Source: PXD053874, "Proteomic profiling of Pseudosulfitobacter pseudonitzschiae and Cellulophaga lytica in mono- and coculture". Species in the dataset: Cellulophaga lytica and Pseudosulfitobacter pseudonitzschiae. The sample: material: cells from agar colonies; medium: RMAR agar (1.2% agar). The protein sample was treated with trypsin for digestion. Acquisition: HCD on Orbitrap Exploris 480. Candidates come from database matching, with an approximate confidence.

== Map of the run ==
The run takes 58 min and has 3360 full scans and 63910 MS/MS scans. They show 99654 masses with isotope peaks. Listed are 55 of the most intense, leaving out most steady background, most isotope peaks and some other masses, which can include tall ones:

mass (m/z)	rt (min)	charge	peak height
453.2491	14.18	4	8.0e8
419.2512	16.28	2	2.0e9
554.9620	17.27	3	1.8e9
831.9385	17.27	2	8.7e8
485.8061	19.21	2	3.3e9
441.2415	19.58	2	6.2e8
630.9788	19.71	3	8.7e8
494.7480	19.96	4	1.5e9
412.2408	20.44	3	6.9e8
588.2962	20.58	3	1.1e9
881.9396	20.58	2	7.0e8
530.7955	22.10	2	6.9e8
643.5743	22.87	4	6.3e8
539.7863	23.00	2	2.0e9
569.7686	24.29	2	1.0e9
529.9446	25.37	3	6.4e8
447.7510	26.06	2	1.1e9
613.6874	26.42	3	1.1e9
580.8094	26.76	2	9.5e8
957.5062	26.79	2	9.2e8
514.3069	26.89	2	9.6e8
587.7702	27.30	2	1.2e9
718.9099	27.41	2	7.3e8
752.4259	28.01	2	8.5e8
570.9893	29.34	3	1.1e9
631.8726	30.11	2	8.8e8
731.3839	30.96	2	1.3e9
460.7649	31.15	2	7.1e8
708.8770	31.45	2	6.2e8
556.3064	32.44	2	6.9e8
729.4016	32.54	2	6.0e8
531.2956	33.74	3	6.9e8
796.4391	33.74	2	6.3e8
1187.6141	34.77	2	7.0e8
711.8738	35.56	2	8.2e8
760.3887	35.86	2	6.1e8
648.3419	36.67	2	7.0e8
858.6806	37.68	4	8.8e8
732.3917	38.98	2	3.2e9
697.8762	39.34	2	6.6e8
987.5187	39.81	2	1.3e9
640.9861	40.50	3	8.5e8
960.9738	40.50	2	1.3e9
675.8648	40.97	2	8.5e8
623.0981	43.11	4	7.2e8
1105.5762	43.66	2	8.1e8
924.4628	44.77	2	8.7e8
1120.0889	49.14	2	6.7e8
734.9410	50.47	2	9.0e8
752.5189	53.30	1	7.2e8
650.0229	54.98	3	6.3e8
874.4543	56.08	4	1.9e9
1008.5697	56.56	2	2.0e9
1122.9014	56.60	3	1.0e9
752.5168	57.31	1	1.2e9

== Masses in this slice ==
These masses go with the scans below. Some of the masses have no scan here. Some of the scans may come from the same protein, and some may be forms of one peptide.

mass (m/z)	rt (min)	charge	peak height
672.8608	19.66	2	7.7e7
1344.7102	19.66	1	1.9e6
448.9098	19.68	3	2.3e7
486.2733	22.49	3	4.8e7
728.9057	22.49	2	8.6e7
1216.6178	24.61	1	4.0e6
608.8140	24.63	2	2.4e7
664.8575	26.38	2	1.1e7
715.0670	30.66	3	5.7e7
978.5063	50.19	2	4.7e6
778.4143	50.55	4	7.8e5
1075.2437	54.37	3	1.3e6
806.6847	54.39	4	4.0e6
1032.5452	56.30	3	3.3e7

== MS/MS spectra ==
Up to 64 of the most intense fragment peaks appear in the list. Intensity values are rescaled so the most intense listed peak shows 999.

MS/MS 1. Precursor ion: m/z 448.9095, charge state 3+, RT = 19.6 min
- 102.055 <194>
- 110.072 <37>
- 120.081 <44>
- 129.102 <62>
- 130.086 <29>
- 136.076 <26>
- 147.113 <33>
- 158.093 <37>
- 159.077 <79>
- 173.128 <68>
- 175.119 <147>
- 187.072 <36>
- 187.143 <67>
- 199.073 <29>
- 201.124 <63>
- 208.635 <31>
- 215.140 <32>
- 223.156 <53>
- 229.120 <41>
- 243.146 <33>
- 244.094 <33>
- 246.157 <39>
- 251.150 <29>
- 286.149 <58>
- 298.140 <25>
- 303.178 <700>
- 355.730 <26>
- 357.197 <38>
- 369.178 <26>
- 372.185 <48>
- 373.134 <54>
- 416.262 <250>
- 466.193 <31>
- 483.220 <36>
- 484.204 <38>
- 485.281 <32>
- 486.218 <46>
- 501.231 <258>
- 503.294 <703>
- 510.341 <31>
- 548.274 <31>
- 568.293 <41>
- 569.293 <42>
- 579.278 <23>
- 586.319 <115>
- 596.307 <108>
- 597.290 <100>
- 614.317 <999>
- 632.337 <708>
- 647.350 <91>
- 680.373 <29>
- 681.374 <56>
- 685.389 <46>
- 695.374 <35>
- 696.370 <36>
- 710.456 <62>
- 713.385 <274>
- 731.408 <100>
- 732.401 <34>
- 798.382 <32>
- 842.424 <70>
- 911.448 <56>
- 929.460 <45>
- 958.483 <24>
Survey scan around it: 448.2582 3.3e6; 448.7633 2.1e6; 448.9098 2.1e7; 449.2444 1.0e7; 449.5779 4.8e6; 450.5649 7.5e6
Matched peaks: y1 +R at 175.119 | y2 +A at 246.157 | y3 +G at 303.178 | y4 +L at 416.262 | y4²⁺ at 208.635 | y5 +S at 503.294 | y6 +E at 632.337 | y7 +V at 731.408 | b2 +KN at 243.146 | b3 +E at 372.185 | b4 +E at 501.231 | b5 +I at 614.317 | b6 +V at 713.385 | b6²⁺ at 357.197 | b7 +E at 842.424 | b8 +S at 929.460 | y1-NH3 at 158.093 | y3-NH3 at 286.149 | y5-H2O at 485.281 | b4-H2O at 483.220 | b4-NH3 at 484.204 | b5-H2O at 596.307 | b5-NH3 at 597.290 | b6-H2O at 695.374 | b8-H2O at 911.448 | a5 at 586.319 | a6 at 685.389 | int(SL-CO) at 173.128 | int(SL) at 201.124 | int(VE) at 229.120 | int(NE) at 244.094 | int(NEE) at 373.134 | int(NEEI) at 486.218 | imm. E at 102.055
Assignment: KNEEIVESLGAR
Confidence: 99%

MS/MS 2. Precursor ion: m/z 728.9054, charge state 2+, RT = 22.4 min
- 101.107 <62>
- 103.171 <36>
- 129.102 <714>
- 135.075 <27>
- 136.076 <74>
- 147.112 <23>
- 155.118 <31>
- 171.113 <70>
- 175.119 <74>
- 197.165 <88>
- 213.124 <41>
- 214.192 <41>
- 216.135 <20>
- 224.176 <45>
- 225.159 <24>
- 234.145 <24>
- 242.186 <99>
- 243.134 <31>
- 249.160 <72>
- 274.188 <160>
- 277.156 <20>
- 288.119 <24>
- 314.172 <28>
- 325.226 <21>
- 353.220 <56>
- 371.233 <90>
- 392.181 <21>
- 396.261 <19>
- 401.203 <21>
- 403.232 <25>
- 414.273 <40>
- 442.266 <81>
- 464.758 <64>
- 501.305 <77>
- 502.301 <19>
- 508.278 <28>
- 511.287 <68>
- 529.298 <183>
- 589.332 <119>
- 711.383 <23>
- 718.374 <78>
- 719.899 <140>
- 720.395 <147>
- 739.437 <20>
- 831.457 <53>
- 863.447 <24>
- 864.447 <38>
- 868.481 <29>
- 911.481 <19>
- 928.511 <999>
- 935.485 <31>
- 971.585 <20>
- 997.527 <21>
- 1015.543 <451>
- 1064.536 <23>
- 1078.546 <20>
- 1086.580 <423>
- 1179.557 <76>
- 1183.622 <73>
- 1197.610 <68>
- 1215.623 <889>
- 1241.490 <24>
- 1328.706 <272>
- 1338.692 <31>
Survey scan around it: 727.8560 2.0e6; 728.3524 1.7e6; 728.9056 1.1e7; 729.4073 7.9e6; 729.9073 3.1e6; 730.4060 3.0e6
Matched peaks: y1 +R at 175.119 | y2 +V at 274.188 | y3 +E at 403.232 | y4 +V at 502.301 | y5 +S at 589.332 | y6 +E at 718.374 | y7 +I at 831.457 | y8 +P at 928.511 | y8²⁺ at 464.758 | y9 +S at 1015.543 | y9²⁺ at 508.278 | y10 +A at 1086.580 | y11 +E at 1215.623 | y12 +I at 1328.706 | b2 +KI at 242.186 | b3 +E at 371.233 | b4 +A at 442.266 | b5 +S at 529.298 | b7 +PI at 739.437 | b8 +E at 868.481 | b11 +SVE at 1183.622 | y8-NH3 at 911.481 | y9-H2O at 997.527 | y11-H2O at 1197.610 | b2-H2O at 224.176 | b2-NH3 at 225.159 | b3-H2O at 353.220 | b5-H2O at 511.287 | a1 at 101.107 | a2 at 214.192 | a4 at 414.273 | a5 at 501.305 | p-H2O²⁺ at 719.899 | p-NH3²⁺ at 720.395 | int(IE) at 243.134 | int(EAS) at 288.119 | int(IEA) at 314.172 | int(IEAS) at 401.203
Assignment: KIEASPIESVEVR
Confidence: 99%

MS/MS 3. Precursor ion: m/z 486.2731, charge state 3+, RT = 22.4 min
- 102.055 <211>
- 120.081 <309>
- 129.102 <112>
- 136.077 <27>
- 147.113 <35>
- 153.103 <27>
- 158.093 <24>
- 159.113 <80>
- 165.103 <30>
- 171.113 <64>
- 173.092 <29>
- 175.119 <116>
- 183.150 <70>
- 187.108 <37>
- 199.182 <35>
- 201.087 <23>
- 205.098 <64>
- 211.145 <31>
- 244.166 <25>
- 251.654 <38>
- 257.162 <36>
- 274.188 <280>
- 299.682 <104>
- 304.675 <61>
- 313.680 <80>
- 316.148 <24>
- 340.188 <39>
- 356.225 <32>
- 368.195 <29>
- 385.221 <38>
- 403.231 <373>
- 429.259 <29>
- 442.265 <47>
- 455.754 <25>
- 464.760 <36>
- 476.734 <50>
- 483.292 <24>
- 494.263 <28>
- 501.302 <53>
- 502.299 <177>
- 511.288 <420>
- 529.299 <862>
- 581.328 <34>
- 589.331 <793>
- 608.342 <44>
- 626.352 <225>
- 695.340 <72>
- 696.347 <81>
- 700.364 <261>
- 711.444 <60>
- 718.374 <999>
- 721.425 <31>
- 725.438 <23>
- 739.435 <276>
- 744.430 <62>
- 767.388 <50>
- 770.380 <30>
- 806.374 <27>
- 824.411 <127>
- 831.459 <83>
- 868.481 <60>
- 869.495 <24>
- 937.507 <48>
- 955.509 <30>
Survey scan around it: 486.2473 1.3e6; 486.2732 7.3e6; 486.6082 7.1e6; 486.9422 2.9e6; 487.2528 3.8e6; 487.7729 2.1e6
The same neutral mass as scan 2, in a different charge state and at about the same time. Shared peaks include that scan's y1, y2, y3, y4, y5, y6, y7 and y8²⁺.
Matched peaks: y1 +R at 175.119 | y2 +V at 274.188 | y3 +E at 403.231 | y4 +V at 502.299 | y4²⁺ at 251.654 | y5 +S at 589.331 | y6 +E at 718.374 | y7 +I at 831.459 | y8²⁺ +P at 464.760 | b4 at 442.265 | b5 +S at 529.299 | b6 +P at 626.352 | b6²⁺ at 313.680 | b7 +I at 739.435 | b8 +E at 868.481 | b9 +S at 955.509 | y1-NH3 at 158.093 | y2-NH3 at 257.162 | y3-H2O at 385.221 | y6-H2O at 700.364 | y8-H2O²⁺ at 455.754 | b5-H2O at 511.288 | b6-H2O at 608.342 | b6-H2O²⁺ at 304.675 | b7-H2O at 721.425 | b9-H2O at 937.507 | a5 at 501.302 | a7 at 711.444 | int(SV-CO) at 159.113 | int(EA-CO) at 173.092 | int(PI-CO) at 183.150 | int(SV) at 187.108 | int(EA) at 201.087 | int(PI) at 211.145 | int(ESV) at 316.148 | int(PIE) at 340.188 | imm. E at 102.055
Assignment: KIEASPIESVEVR
Confidence: 99%

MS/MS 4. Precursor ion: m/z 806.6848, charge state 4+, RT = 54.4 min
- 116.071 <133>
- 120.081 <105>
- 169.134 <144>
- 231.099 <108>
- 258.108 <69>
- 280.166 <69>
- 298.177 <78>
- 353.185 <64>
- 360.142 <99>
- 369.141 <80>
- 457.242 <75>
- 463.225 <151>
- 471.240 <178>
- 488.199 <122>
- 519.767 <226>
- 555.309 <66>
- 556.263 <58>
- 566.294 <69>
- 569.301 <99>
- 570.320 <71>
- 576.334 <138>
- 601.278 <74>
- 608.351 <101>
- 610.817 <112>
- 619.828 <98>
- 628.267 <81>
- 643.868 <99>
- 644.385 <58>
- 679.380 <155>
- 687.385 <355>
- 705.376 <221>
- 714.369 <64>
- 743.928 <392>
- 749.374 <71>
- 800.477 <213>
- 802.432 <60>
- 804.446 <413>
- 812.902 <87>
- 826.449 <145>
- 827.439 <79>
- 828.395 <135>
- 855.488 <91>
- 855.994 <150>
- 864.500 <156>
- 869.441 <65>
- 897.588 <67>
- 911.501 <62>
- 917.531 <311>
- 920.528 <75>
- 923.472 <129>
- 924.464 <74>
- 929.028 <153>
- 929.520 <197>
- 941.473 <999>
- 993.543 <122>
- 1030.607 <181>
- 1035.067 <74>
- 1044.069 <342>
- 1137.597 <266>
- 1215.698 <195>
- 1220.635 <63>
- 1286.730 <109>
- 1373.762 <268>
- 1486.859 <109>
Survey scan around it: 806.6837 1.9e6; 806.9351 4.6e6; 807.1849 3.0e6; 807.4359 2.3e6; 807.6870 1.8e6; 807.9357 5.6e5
Matched peaks: y5 at 576.334 | y6 +E at 705.376 | y7 +V at 804.446 | y8 +I at 917.531 | y9 +L at 1030.607 | y11 +GQ at 1215.698 | y11²⁺ at 608.351 | y12 +A at 1286.730 | y12²⁺ at 643.868 | y13 +S at 1373.762 | y13²⁺ at 687.385 | y14 +L at 1486.859 | y14²⁺ at 743.928 | y15²⁺ +L at 800.477 | y16²⁺ +Q at 864.500 | y17²⁺ +E at 929.028 | y18²⁺ +E at 993.543 | y19²⁺ +T at 1044.069 | b5 at 566.294 | b6 +L at 679.380 | b7 +F at 826.449 | b8 +D at 941.473 | b8²⁺ at 471.240 | b9²⁺ +P at 519.767 | b10 +V at 1137.597 | b10²⁺ at 569.301 | b11²⁺ +T at 619.828 | b14²⁺ +EEQ at 812.902 | b15²⁺ +L at 869.441 | y16-H2O²⁺ at 855.488 | y16-NH3²⁺ at 855.994 | y19-H2O²⁺ at 1035.067 | b8-H2O at 923.472 | b11-H2O at 1220.635 | b11-H2O²⁺ at 610.817 | p-NH3⁴⁺ at 802.432 | int(TE) at 231.099 | int(EQ) at 258.108 | int(PVT-H2O) at 280.166 | int(PVT) at 298.177 | int(TEE) at 360.142 | int(TEEQ) at 488.199 | int(PVTEE) at 556.263 | imm. F at 120.081
Assignment: ISLHDLFDPVTEEQLLSAGQLIVESDVKK
Confidence: 99%

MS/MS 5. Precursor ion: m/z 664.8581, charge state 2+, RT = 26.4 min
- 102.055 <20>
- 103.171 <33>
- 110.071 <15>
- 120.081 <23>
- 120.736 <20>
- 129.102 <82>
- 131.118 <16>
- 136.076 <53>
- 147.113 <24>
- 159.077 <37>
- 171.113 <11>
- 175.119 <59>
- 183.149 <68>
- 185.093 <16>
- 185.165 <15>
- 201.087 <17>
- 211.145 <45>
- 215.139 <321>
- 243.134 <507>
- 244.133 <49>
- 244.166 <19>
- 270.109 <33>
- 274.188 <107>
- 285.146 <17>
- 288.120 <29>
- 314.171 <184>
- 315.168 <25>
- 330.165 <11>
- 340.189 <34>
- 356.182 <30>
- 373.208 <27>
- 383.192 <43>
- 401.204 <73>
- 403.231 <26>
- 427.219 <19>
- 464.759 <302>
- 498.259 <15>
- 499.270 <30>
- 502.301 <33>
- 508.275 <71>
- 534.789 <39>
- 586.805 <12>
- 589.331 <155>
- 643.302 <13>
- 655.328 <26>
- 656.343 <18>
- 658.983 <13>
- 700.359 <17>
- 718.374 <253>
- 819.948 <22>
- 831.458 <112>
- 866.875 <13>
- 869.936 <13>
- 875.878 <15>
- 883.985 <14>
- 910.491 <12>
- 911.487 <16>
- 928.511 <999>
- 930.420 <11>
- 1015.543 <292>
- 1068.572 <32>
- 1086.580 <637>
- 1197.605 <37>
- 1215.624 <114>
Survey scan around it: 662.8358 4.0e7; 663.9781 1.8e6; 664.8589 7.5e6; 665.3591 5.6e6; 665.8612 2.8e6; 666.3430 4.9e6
Relative to scan 2, this peptide measures about 128.09 Da lighter. Recurring here: scan 2's y6, y7, y8, y8²⁺, y9, y9²⁺, y10 and y11. Moved by the same mass: that scan's b3 to 243.134 (b2 here), b4 to 314.171 (b3 here), b5 to 401.204 (b4 here).
Matched peaks: y1 +R at 175.119 | y2 +V at 274.188 | y3 +E at 403.231 | y4 +V at 502.301 | y5 +S at 589.331 | y6 +E at 718.374 | y7 +I at 831.458 | y8 +P at 928.511 | y8²⁺ at 464.759 | y9 +S at 1015.543 | y9²⁺ at 508.275 | y10 +A at 1086.580 | y11 +E at 1215.624 | b2 +IE at 243.134 | b3 +A at 314.171 | b4 +S at 401.204 | b5 +P at 498.259 | y6-H2O at 700.359 | y8-NH3 at 911.487 | y9-H2O²⁺ at 499.270 | y10-H2O at 1068.572 | y10-H2O²⁺ at 534.789 | y11-H2O at 1197.605 | b4-H2O at 383.192 | a2 at 215.139 | a4 at 373.208 | p-NH3²⁺ at 656.343 | int(AS) at 159.077 | int(PI-CO) at 183.149 | int(SP) at 185.093 | int(EA) at 201.087 | int(PI) at 211.145 | int(EAS-H2O) at 270.109 | int(EAS) at 288.120 | int(IES) at 330.165 | int(PIE) at 340.189 | int(SPIE) at 427.219 | int(PIESVE) at 655.328 | imm. E at 102.055
Assignment: IEASPIESVEVR
Confidence: 99%

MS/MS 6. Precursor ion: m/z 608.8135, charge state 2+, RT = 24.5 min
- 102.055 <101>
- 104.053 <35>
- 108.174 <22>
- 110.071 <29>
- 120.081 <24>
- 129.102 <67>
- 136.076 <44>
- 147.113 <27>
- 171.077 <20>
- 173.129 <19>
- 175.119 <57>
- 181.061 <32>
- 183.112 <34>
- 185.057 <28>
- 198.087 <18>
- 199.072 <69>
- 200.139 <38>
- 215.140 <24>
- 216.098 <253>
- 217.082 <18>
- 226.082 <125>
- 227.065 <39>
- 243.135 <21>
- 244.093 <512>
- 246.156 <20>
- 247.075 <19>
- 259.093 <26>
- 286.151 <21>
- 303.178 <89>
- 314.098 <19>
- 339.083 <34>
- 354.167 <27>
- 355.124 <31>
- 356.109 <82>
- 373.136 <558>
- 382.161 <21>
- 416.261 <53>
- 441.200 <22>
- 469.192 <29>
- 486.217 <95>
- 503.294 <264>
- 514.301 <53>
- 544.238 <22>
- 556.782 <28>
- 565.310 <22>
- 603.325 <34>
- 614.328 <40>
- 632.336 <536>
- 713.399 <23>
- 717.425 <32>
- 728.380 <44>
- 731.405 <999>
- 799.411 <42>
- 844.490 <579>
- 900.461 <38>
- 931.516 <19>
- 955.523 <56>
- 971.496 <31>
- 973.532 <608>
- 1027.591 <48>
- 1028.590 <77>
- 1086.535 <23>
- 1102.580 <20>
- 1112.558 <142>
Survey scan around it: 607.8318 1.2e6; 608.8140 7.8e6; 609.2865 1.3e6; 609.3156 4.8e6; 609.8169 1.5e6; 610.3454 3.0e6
Against scan 1, the neutral mass is about 128.09 Da lighter. Recurring here: scan 1's y1, y2, y3, y4, y5, y6 and y7. Moved by the same mass: that scan's b3 to 244.093 (b2 here), b4 to 373.136 (b3 here), b5 to 486.217 (b4 here).
Matched peaks: y1 +R at 175.119 | y2 +A at 246.156 | y3 +G at 303.178 | y4 +L at 416.261 | y5 +S at 503.294 | y6 +E at 632.336 | y7 +V at 731.405 | y8 +I at 844.490 | y9 +E at 973.532 | y10 +E at 1102.580 | b2 +NE at 244.093 | b3 +E at 373.136 | b4 +I at 486.217 | y3-NH3 at 286.151 | y6-H2O at 614.328 | y7-H2O at 713.399 | y9-H2O at 955.523 | b2-H2O at 226.082 | b2-NH3 at 227.065 | b3-H2O at 355.124 | b3-NH3 at 356.109 | b4-NH3 at 469.192 | a2 at 216.098 | int(ES-H2O) at 199.072 | int(EI-CO) at 215.140 | int(ES) at 217.082 | int(EI) at 243.135 | int(EE) at 259.093 | imm. E at 102.055
Assignment: NEEIVESLGAR
Confidence: 99%

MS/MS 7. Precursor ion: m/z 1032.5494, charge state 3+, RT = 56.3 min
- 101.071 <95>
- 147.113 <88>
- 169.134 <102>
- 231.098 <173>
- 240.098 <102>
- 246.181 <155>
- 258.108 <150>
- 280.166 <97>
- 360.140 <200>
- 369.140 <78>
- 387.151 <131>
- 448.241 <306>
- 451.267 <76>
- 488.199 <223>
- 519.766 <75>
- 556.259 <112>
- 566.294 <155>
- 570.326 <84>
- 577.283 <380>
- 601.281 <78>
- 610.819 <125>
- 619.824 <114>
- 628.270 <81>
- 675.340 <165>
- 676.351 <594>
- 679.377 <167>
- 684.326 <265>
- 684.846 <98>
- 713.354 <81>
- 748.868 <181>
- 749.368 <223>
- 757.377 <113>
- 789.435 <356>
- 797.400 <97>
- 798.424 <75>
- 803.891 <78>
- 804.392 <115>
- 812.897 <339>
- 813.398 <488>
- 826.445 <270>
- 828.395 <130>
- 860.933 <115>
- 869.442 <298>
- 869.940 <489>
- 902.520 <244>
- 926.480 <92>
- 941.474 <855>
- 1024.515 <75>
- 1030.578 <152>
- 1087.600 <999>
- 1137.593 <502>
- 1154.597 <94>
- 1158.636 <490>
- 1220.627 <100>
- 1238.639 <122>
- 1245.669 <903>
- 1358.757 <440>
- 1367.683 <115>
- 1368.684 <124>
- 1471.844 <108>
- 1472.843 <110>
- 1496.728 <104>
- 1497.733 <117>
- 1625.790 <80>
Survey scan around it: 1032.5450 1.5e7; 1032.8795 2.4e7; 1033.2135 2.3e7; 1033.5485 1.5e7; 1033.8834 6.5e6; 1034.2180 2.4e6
Relative to scan 4, this peptide measures about 128.08 Da lighter. Shared peaks include scan 4's b6, b7, b8, b9²⁺, b10, b11²⁺, b14²⁺ and b15²⁺. Moved by the same mass: scan 4's y5 to 448.241 (y4 here), y6 to 577.283 (y5 here), y7 to 676.351 (y6 here), y8 to 789.435 (y7 here), y9 to 902.520 (y8 here).
Matched peaks: y1 +K at 147.113 | y2 +V at 246.181 | y4 +SD at 448.241 | y5 +E at 577.283 | y6 +V at 676.351 | y7 +I at 789.435 | y8 +L at 902.520 | y9 +Q at 1030.578 | y10 +G at 1087.600 | y11 +A at 1158.636 | y12 +S at 1245.669 | y13 +L at 1358.757 | y14 +L at 1471.844 | b4 at 451.267 | b5 +D at 566.294 | b6 +L at 679.377 | b7 +F at 826.445 | b8 +D at 941.474 | b9²⁺ +P at 519.766 | b10 +V at 1137.593 | b11 +T at 1238.639 | b11²⁺ at 619.824 | b12 +E at 1367.683 | b13 +E at 1496.728 | b13²⁺ at 748.868 | b14²⁺ +Q at 812.897 | b15²⁺ +L at 869.442 | b11-H2O at 1220.627 | b11-H2O²⁺ at 610.819 | b12-H2O²⁺ at 675.340 | b14-H2O²⁺ at 803.891 | b15-NH3²⁺ at 860.933 | b19-H2O²⁺ at 1024.515 | int(TE) at 231.098 | int(EQ-H2O) at 240.098 | int(EQ) at 258.108 | int(TEE) at 360.140 | int(EEQ-H2O) at 369.140 | int(EEQ) at 387.151 | int(TEEQ) at 488.199 | int(PVTEE) at 556.259 | imm. Q at 101.071 | b13²⁺ 13C at 749.368 | b14-H2O²⁺ 13C at 804.392 | b14²⁺ 13C at 813.398 | b15²⁺ 13C at 869.940 | b12 13C at 1368.684 | y14 13C at 1472.843 | b13 13C at 1497.733
Assignment: ISLHDLFDPVTEEQLLSAGQLIVESDVK
Confidence: 99%

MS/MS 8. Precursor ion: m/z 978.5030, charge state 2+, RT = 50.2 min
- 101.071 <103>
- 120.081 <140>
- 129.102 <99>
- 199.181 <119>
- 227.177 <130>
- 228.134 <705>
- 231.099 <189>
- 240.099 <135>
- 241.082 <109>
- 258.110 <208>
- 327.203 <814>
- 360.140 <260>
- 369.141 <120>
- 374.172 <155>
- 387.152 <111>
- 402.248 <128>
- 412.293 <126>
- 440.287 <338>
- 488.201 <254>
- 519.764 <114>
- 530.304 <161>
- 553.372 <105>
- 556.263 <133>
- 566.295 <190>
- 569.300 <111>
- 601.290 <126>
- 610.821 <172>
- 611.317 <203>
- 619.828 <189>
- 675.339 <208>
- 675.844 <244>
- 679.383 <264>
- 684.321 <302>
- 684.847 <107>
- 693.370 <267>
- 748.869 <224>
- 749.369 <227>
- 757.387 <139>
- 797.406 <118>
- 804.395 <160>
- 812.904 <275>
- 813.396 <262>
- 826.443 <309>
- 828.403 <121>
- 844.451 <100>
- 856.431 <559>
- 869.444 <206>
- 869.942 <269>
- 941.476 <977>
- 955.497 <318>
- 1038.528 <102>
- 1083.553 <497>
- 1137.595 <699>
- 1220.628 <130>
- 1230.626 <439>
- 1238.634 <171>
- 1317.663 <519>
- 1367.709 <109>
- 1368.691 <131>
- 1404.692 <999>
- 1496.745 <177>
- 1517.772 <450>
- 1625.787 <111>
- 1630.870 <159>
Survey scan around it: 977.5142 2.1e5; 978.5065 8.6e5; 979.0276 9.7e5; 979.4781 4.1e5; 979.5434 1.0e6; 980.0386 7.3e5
Compared with scan 7, this peptide measures about 1139.63 Da lighter. The peaks in common include that scan's b10, b11, b11²⁺, b12, b13, b13²⁺, b14²⁺ and b15²⁺.
Matched peaks: b5 at 566.295 | b6 +L at 679.383 | b7 +F at 826.443 | b8 +D at 941.476 | b9 +P at 1038.528 | b9²⁺ at 519.764 | b10 +V at 1137.595 | b10²⁺ at 569.300 | b11 +T at 1238.634 | b11²⁺ at 619.828 | b12 +E at 1367.709 | b13 +E at 1496.745 | b13²⁺ at 748.869 | b14²⁺ +Q at 812.904 | b15²⁺ +L at 869.444 | y14-NH3 at 1625.787 | y14-NH3²⁺ at 813.396 | y15-NH3²⁺ at 869.942 | b11-H2O at 1220.628 | b11-H2O²⁺ at 610.821 | b12-H2O²⁺ at 675.339 | b14-NH3²⁺ at 804.395 | int(TEE) at 360.140 | int(EEQ-H2O) at 369.141 | int(EEQ) at 387.152 | int(TEEQ) at 488.201 | int(PVTEE) at 556.263 | int(PVTEEQ) at 684.321 | imm. Q at 101.071 | imm. F at 120.081 | b11-H2O²⁺ 13C at 611.317 | b12-H2O²⁺ 13C at 675.844 | b13²⁺ 13C at 749.369
Assignment: ISLHDLFDPVTEEQLLS
Confidence: 99%

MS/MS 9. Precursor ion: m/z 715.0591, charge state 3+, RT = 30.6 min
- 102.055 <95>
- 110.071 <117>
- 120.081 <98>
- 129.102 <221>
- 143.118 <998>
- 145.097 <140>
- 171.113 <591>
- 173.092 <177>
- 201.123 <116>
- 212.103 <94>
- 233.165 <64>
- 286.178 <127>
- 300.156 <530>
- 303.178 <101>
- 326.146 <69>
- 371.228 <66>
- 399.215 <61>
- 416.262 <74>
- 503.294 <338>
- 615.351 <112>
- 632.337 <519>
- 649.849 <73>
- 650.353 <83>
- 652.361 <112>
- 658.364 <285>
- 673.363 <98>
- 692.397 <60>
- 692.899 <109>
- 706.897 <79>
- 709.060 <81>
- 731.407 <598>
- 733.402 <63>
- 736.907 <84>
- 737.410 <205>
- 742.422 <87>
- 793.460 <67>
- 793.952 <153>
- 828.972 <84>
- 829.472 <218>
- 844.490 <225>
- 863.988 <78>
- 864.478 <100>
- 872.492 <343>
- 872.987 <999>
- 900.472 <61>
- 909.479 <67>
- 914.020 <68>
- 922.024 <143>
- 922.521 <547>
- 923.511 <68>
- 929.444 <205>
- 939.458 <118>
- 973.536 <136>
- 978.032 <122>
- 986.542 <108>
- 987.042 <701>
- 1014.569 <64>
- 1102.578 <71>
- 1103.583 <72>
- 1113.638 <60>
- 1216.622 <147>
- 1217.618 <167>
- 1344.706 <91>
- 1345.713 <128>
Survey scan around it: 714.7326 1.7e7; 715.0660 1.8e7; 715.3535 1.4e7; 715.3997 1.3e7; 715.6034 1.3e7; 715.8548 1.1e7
Against scan 1, this peptide measures about 798.45 Da heavier. The peaks in common include that scan's y3, y4, y5, y6 and y7.
Matched peaks: y3 +GAR at 303.178 | y4 +L at 416.262 | y5 +S at 503.294 | y6 +E at 632.337 | y7 +V at 731.407 | y8 +I at 844.490 | y9 +E at 973.536 | y10 +E at 1102.578 | y11 +N(deam) at 1217.618 | y12 +K at 1345.713 | y12²⁺ at 673.363 | y13²⁺ +K at 737.410 | y14²⁺ +L at 793.952 | y15²⁺ +A at 829.472 | y16²⁺ +S at 872.987 | y17²⁺ +V at 922.521 | y17³⁺ at 615.351 | y18²⁺ +E at 987.042 | y18³⁺ at 658.364 | b2 +GI at 171.113 | b3 +E at 300.156 | b12²⁺ at 650.353 | b13²⁺ +I at 706.897 | y16-H2O²⁺ at 863.988 | y16-NH3²⁺ at 864.478 | y17-NH3²⁺ at 914.020 | y18-H2O²⁺ at 978.032 | b7-H2O at 652.361 | a2 at 143.118 | p-H2O³⁺ at 709.060 | imm. E at 102.055 | y10 13C at 1103.583
Assignment: GIEVSALKKN(deam)EEIVESLGAR
Confidence: 98%

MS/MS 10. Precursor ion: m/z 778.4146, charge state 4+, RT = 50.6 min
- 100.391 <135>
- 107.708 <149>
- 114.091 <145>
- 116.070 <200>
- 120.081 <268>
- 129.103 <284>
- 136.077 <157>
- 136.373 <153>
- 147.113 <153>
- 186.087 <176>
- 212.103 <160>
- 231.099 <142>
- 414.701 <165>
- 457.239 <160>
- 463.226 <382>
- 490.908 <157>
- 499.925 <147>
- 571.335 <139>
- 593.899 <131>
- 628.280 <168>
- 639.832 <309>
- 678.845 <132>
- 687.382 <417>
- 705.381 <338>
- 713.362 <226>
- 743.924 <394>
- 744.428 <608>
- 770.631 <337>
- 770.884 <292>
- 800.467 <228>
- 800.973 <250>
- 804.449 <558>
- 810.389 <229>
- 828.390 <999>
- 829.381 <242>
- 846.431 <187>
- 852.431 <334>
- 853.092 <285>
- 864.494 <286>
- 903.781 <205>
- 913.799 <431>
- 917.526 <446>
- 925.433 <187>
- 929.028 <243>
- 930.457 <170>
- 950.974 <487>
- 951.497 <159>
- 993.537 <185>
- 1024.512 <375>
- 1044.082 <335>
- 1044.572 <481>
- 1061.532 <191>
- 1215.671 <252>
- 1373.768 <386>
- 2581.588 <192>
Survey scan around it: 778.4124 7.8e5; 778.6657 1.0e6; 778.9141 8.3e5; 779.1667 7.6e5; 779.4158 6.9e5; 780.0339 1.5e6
Relative to scan 4, the neutral mass is about 113.08 Da lighter. Shared peaks include scan 4's y13, y13²⁺, y14²⁺, y15²⁺, y16²⁺, y17²⁺, y18²⁺ and y19²⁺. Moved by the same mass, divided by the ion's charge: scan 4's b7 to 713.362 (b6 here), b8 to 828.390 (b7 here), b8²⁺ to 414.701 (b7²⁺ here), b9²⁺ to 463.226 (b8²⁺ here), b10 to 1024.512 (b9 here).
Matched peaks: y1 +K at 147.113 | y6 at 705.381 | y7 +V at 804.449 | y8 +I at 917.526 | y11 +GQL at 1215.671 | y13 +SA at 1373.768 | y13²⁺ at 687.382 | y14²⁺ +L at 743.924 | y15²⁺ +L at 800.467 | y16²⁺ +Q at 864.494 | y17²⁺ +E at 929.028 | y18²⁺ +E at 993.537 | y19²⁺ +T at 1044.082 | b6 at 713.362 | b7 +D at 828.390 | b7²⁺ at 414.701 | b8 +P at 925.433 | b8²⁺ at 463.226 | b9 +V at 1024.512 | y1-H2O at 129.103 | y10-NH3²⁺ at 571.335 | b7-H2O at 810.389 | int(GQ) at 186.087 | int(TE) at 231.099 | imm. F at 120.081 | y14²⁺ 13C at 744.428 | y15²⁺ 13C at 800.973
Assignment: SLHDLFDPVTEEQLLSAGQLIVESDVKK
Confidence: 99%

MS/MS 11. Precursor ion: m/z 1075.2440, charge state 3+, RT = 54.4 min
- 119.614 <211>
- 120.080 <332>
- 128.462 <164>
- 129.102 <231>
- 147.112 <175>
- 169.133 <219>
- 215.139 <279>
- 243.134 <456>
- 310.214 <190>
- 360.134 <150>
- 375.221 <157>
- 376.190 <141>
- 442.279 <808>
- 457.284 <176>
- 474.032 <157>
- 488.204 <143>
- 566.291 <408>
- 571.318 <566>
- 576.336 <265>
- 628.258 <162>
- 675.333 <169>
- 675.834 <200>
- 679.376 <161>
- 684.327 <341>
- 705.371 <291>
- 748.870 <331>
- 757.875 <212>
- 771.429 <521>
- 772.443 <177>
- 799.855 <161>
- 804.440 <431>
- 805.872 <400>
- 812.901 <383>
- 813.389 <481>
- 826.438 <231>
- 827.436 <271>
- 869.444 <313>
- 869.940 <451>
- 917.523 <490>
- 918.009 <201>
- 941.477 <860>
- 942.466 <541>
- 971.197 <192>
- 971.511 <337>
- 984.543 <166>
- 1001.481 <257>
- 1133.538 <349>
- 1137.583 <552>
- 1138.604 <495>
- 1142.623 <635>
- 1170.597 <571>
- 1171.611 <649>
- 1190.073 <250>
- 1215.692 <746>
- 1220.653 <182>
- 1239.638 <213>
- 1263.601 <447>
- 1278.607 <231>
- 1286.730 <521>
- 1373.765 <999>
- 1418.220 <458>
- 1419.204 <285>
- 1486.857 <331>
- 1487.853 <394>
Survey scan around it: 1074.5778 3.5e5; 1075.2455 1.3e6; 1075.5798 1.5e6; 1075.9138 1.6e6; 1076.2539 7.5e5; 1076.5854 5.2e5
Same neutral mass as scan 4, in a different charge state and at about the same time. Recurring here: that scan's y5, y6, y7, y8, y11, y12, y13 and y14.
Matched peaks: y1 +K at 147.112 | y5 at 576.336 | y6 +E at 705.371 | y7 +V at 804.440 | y8 +I at 917.523 | y11 +GQL at 1215.692 | y12 +A at 1286.730 | y13 +S at 1373.765 | y14 +L at 1486.857 | b5 at 566.291 | b6 +L at 679.376 | b7 +F at 826.438 | b8 +D at 941.477 | b10 +PV at 1137.583 | b13²⁺ +TEE at 748.870 | b14²⁺ +Q at 812.901 | b15²⁺ +L at 869.444 | y1-H2O at 129.102 | y10-NH3²⁺ at 571.318 | y18-H2O²⁺ at 984.543 | b11-H2O at 1220.653 | b12-H2O²⁺ at 675.333 | imm. F at 120.080 | b12-H2O²⁺ 13C at 675.834 | b15²⁺ 13C at 869.940 | y14 13C at 1487.853
Assignment: ISLHDLFDPVTEEQLLSAGQLIVESDVKK
Confidence: 99%

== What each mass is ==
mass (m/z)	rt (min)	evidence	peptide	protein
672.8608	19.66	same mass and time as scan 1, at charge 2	KNEEIVESLGAR	rpoC
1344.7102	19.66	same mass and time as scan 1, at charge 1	KNEEIVESLGAR	rpoC
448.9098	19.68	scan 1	KNEEIVESLGAR	rpoC
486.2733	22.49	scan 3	KIEASPIESVEVR	rpoC
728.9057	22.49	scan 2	KIEASPIESVEVR	rpoC
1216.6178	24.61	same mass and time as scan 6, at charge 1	NEEIVESLGAR	rpoC
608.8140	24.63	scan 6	NEEIVESLGAR	rpoC
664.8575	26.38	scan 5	IEASPIESVEVR	rpoC
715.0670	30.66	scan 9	GIEVSALKKN(deam)EEIVESLGAR	rpoC
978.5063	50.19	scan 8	ISLHDLFDPVTEEQLLS	rpoC
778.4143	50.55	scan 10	SLHDLFDPVTEEQLLSAGQLIVESDVKK	rpoC
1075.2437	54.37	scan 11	ISLHDLFDPVTEEQLLSAGQLIVESDVKK	rpoC
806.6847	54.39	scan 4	ISLHDLFDPVTEEQLLSAGQLIVESDVKK	rpoC
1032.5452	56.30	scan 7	ISLHDLFDPVTEEQLLSAGQLIVESDVK	rpoC

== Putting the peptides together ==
- Scans 1, 2, 3, 4, 5, 6, 7, 8, 9, 10 and 11: 9 peptides of DNA-directed RNA polymerase subunit beta' (rpoC, F0RA29). These scans cover residues 830-849 and 854-894 of its 1432 residues.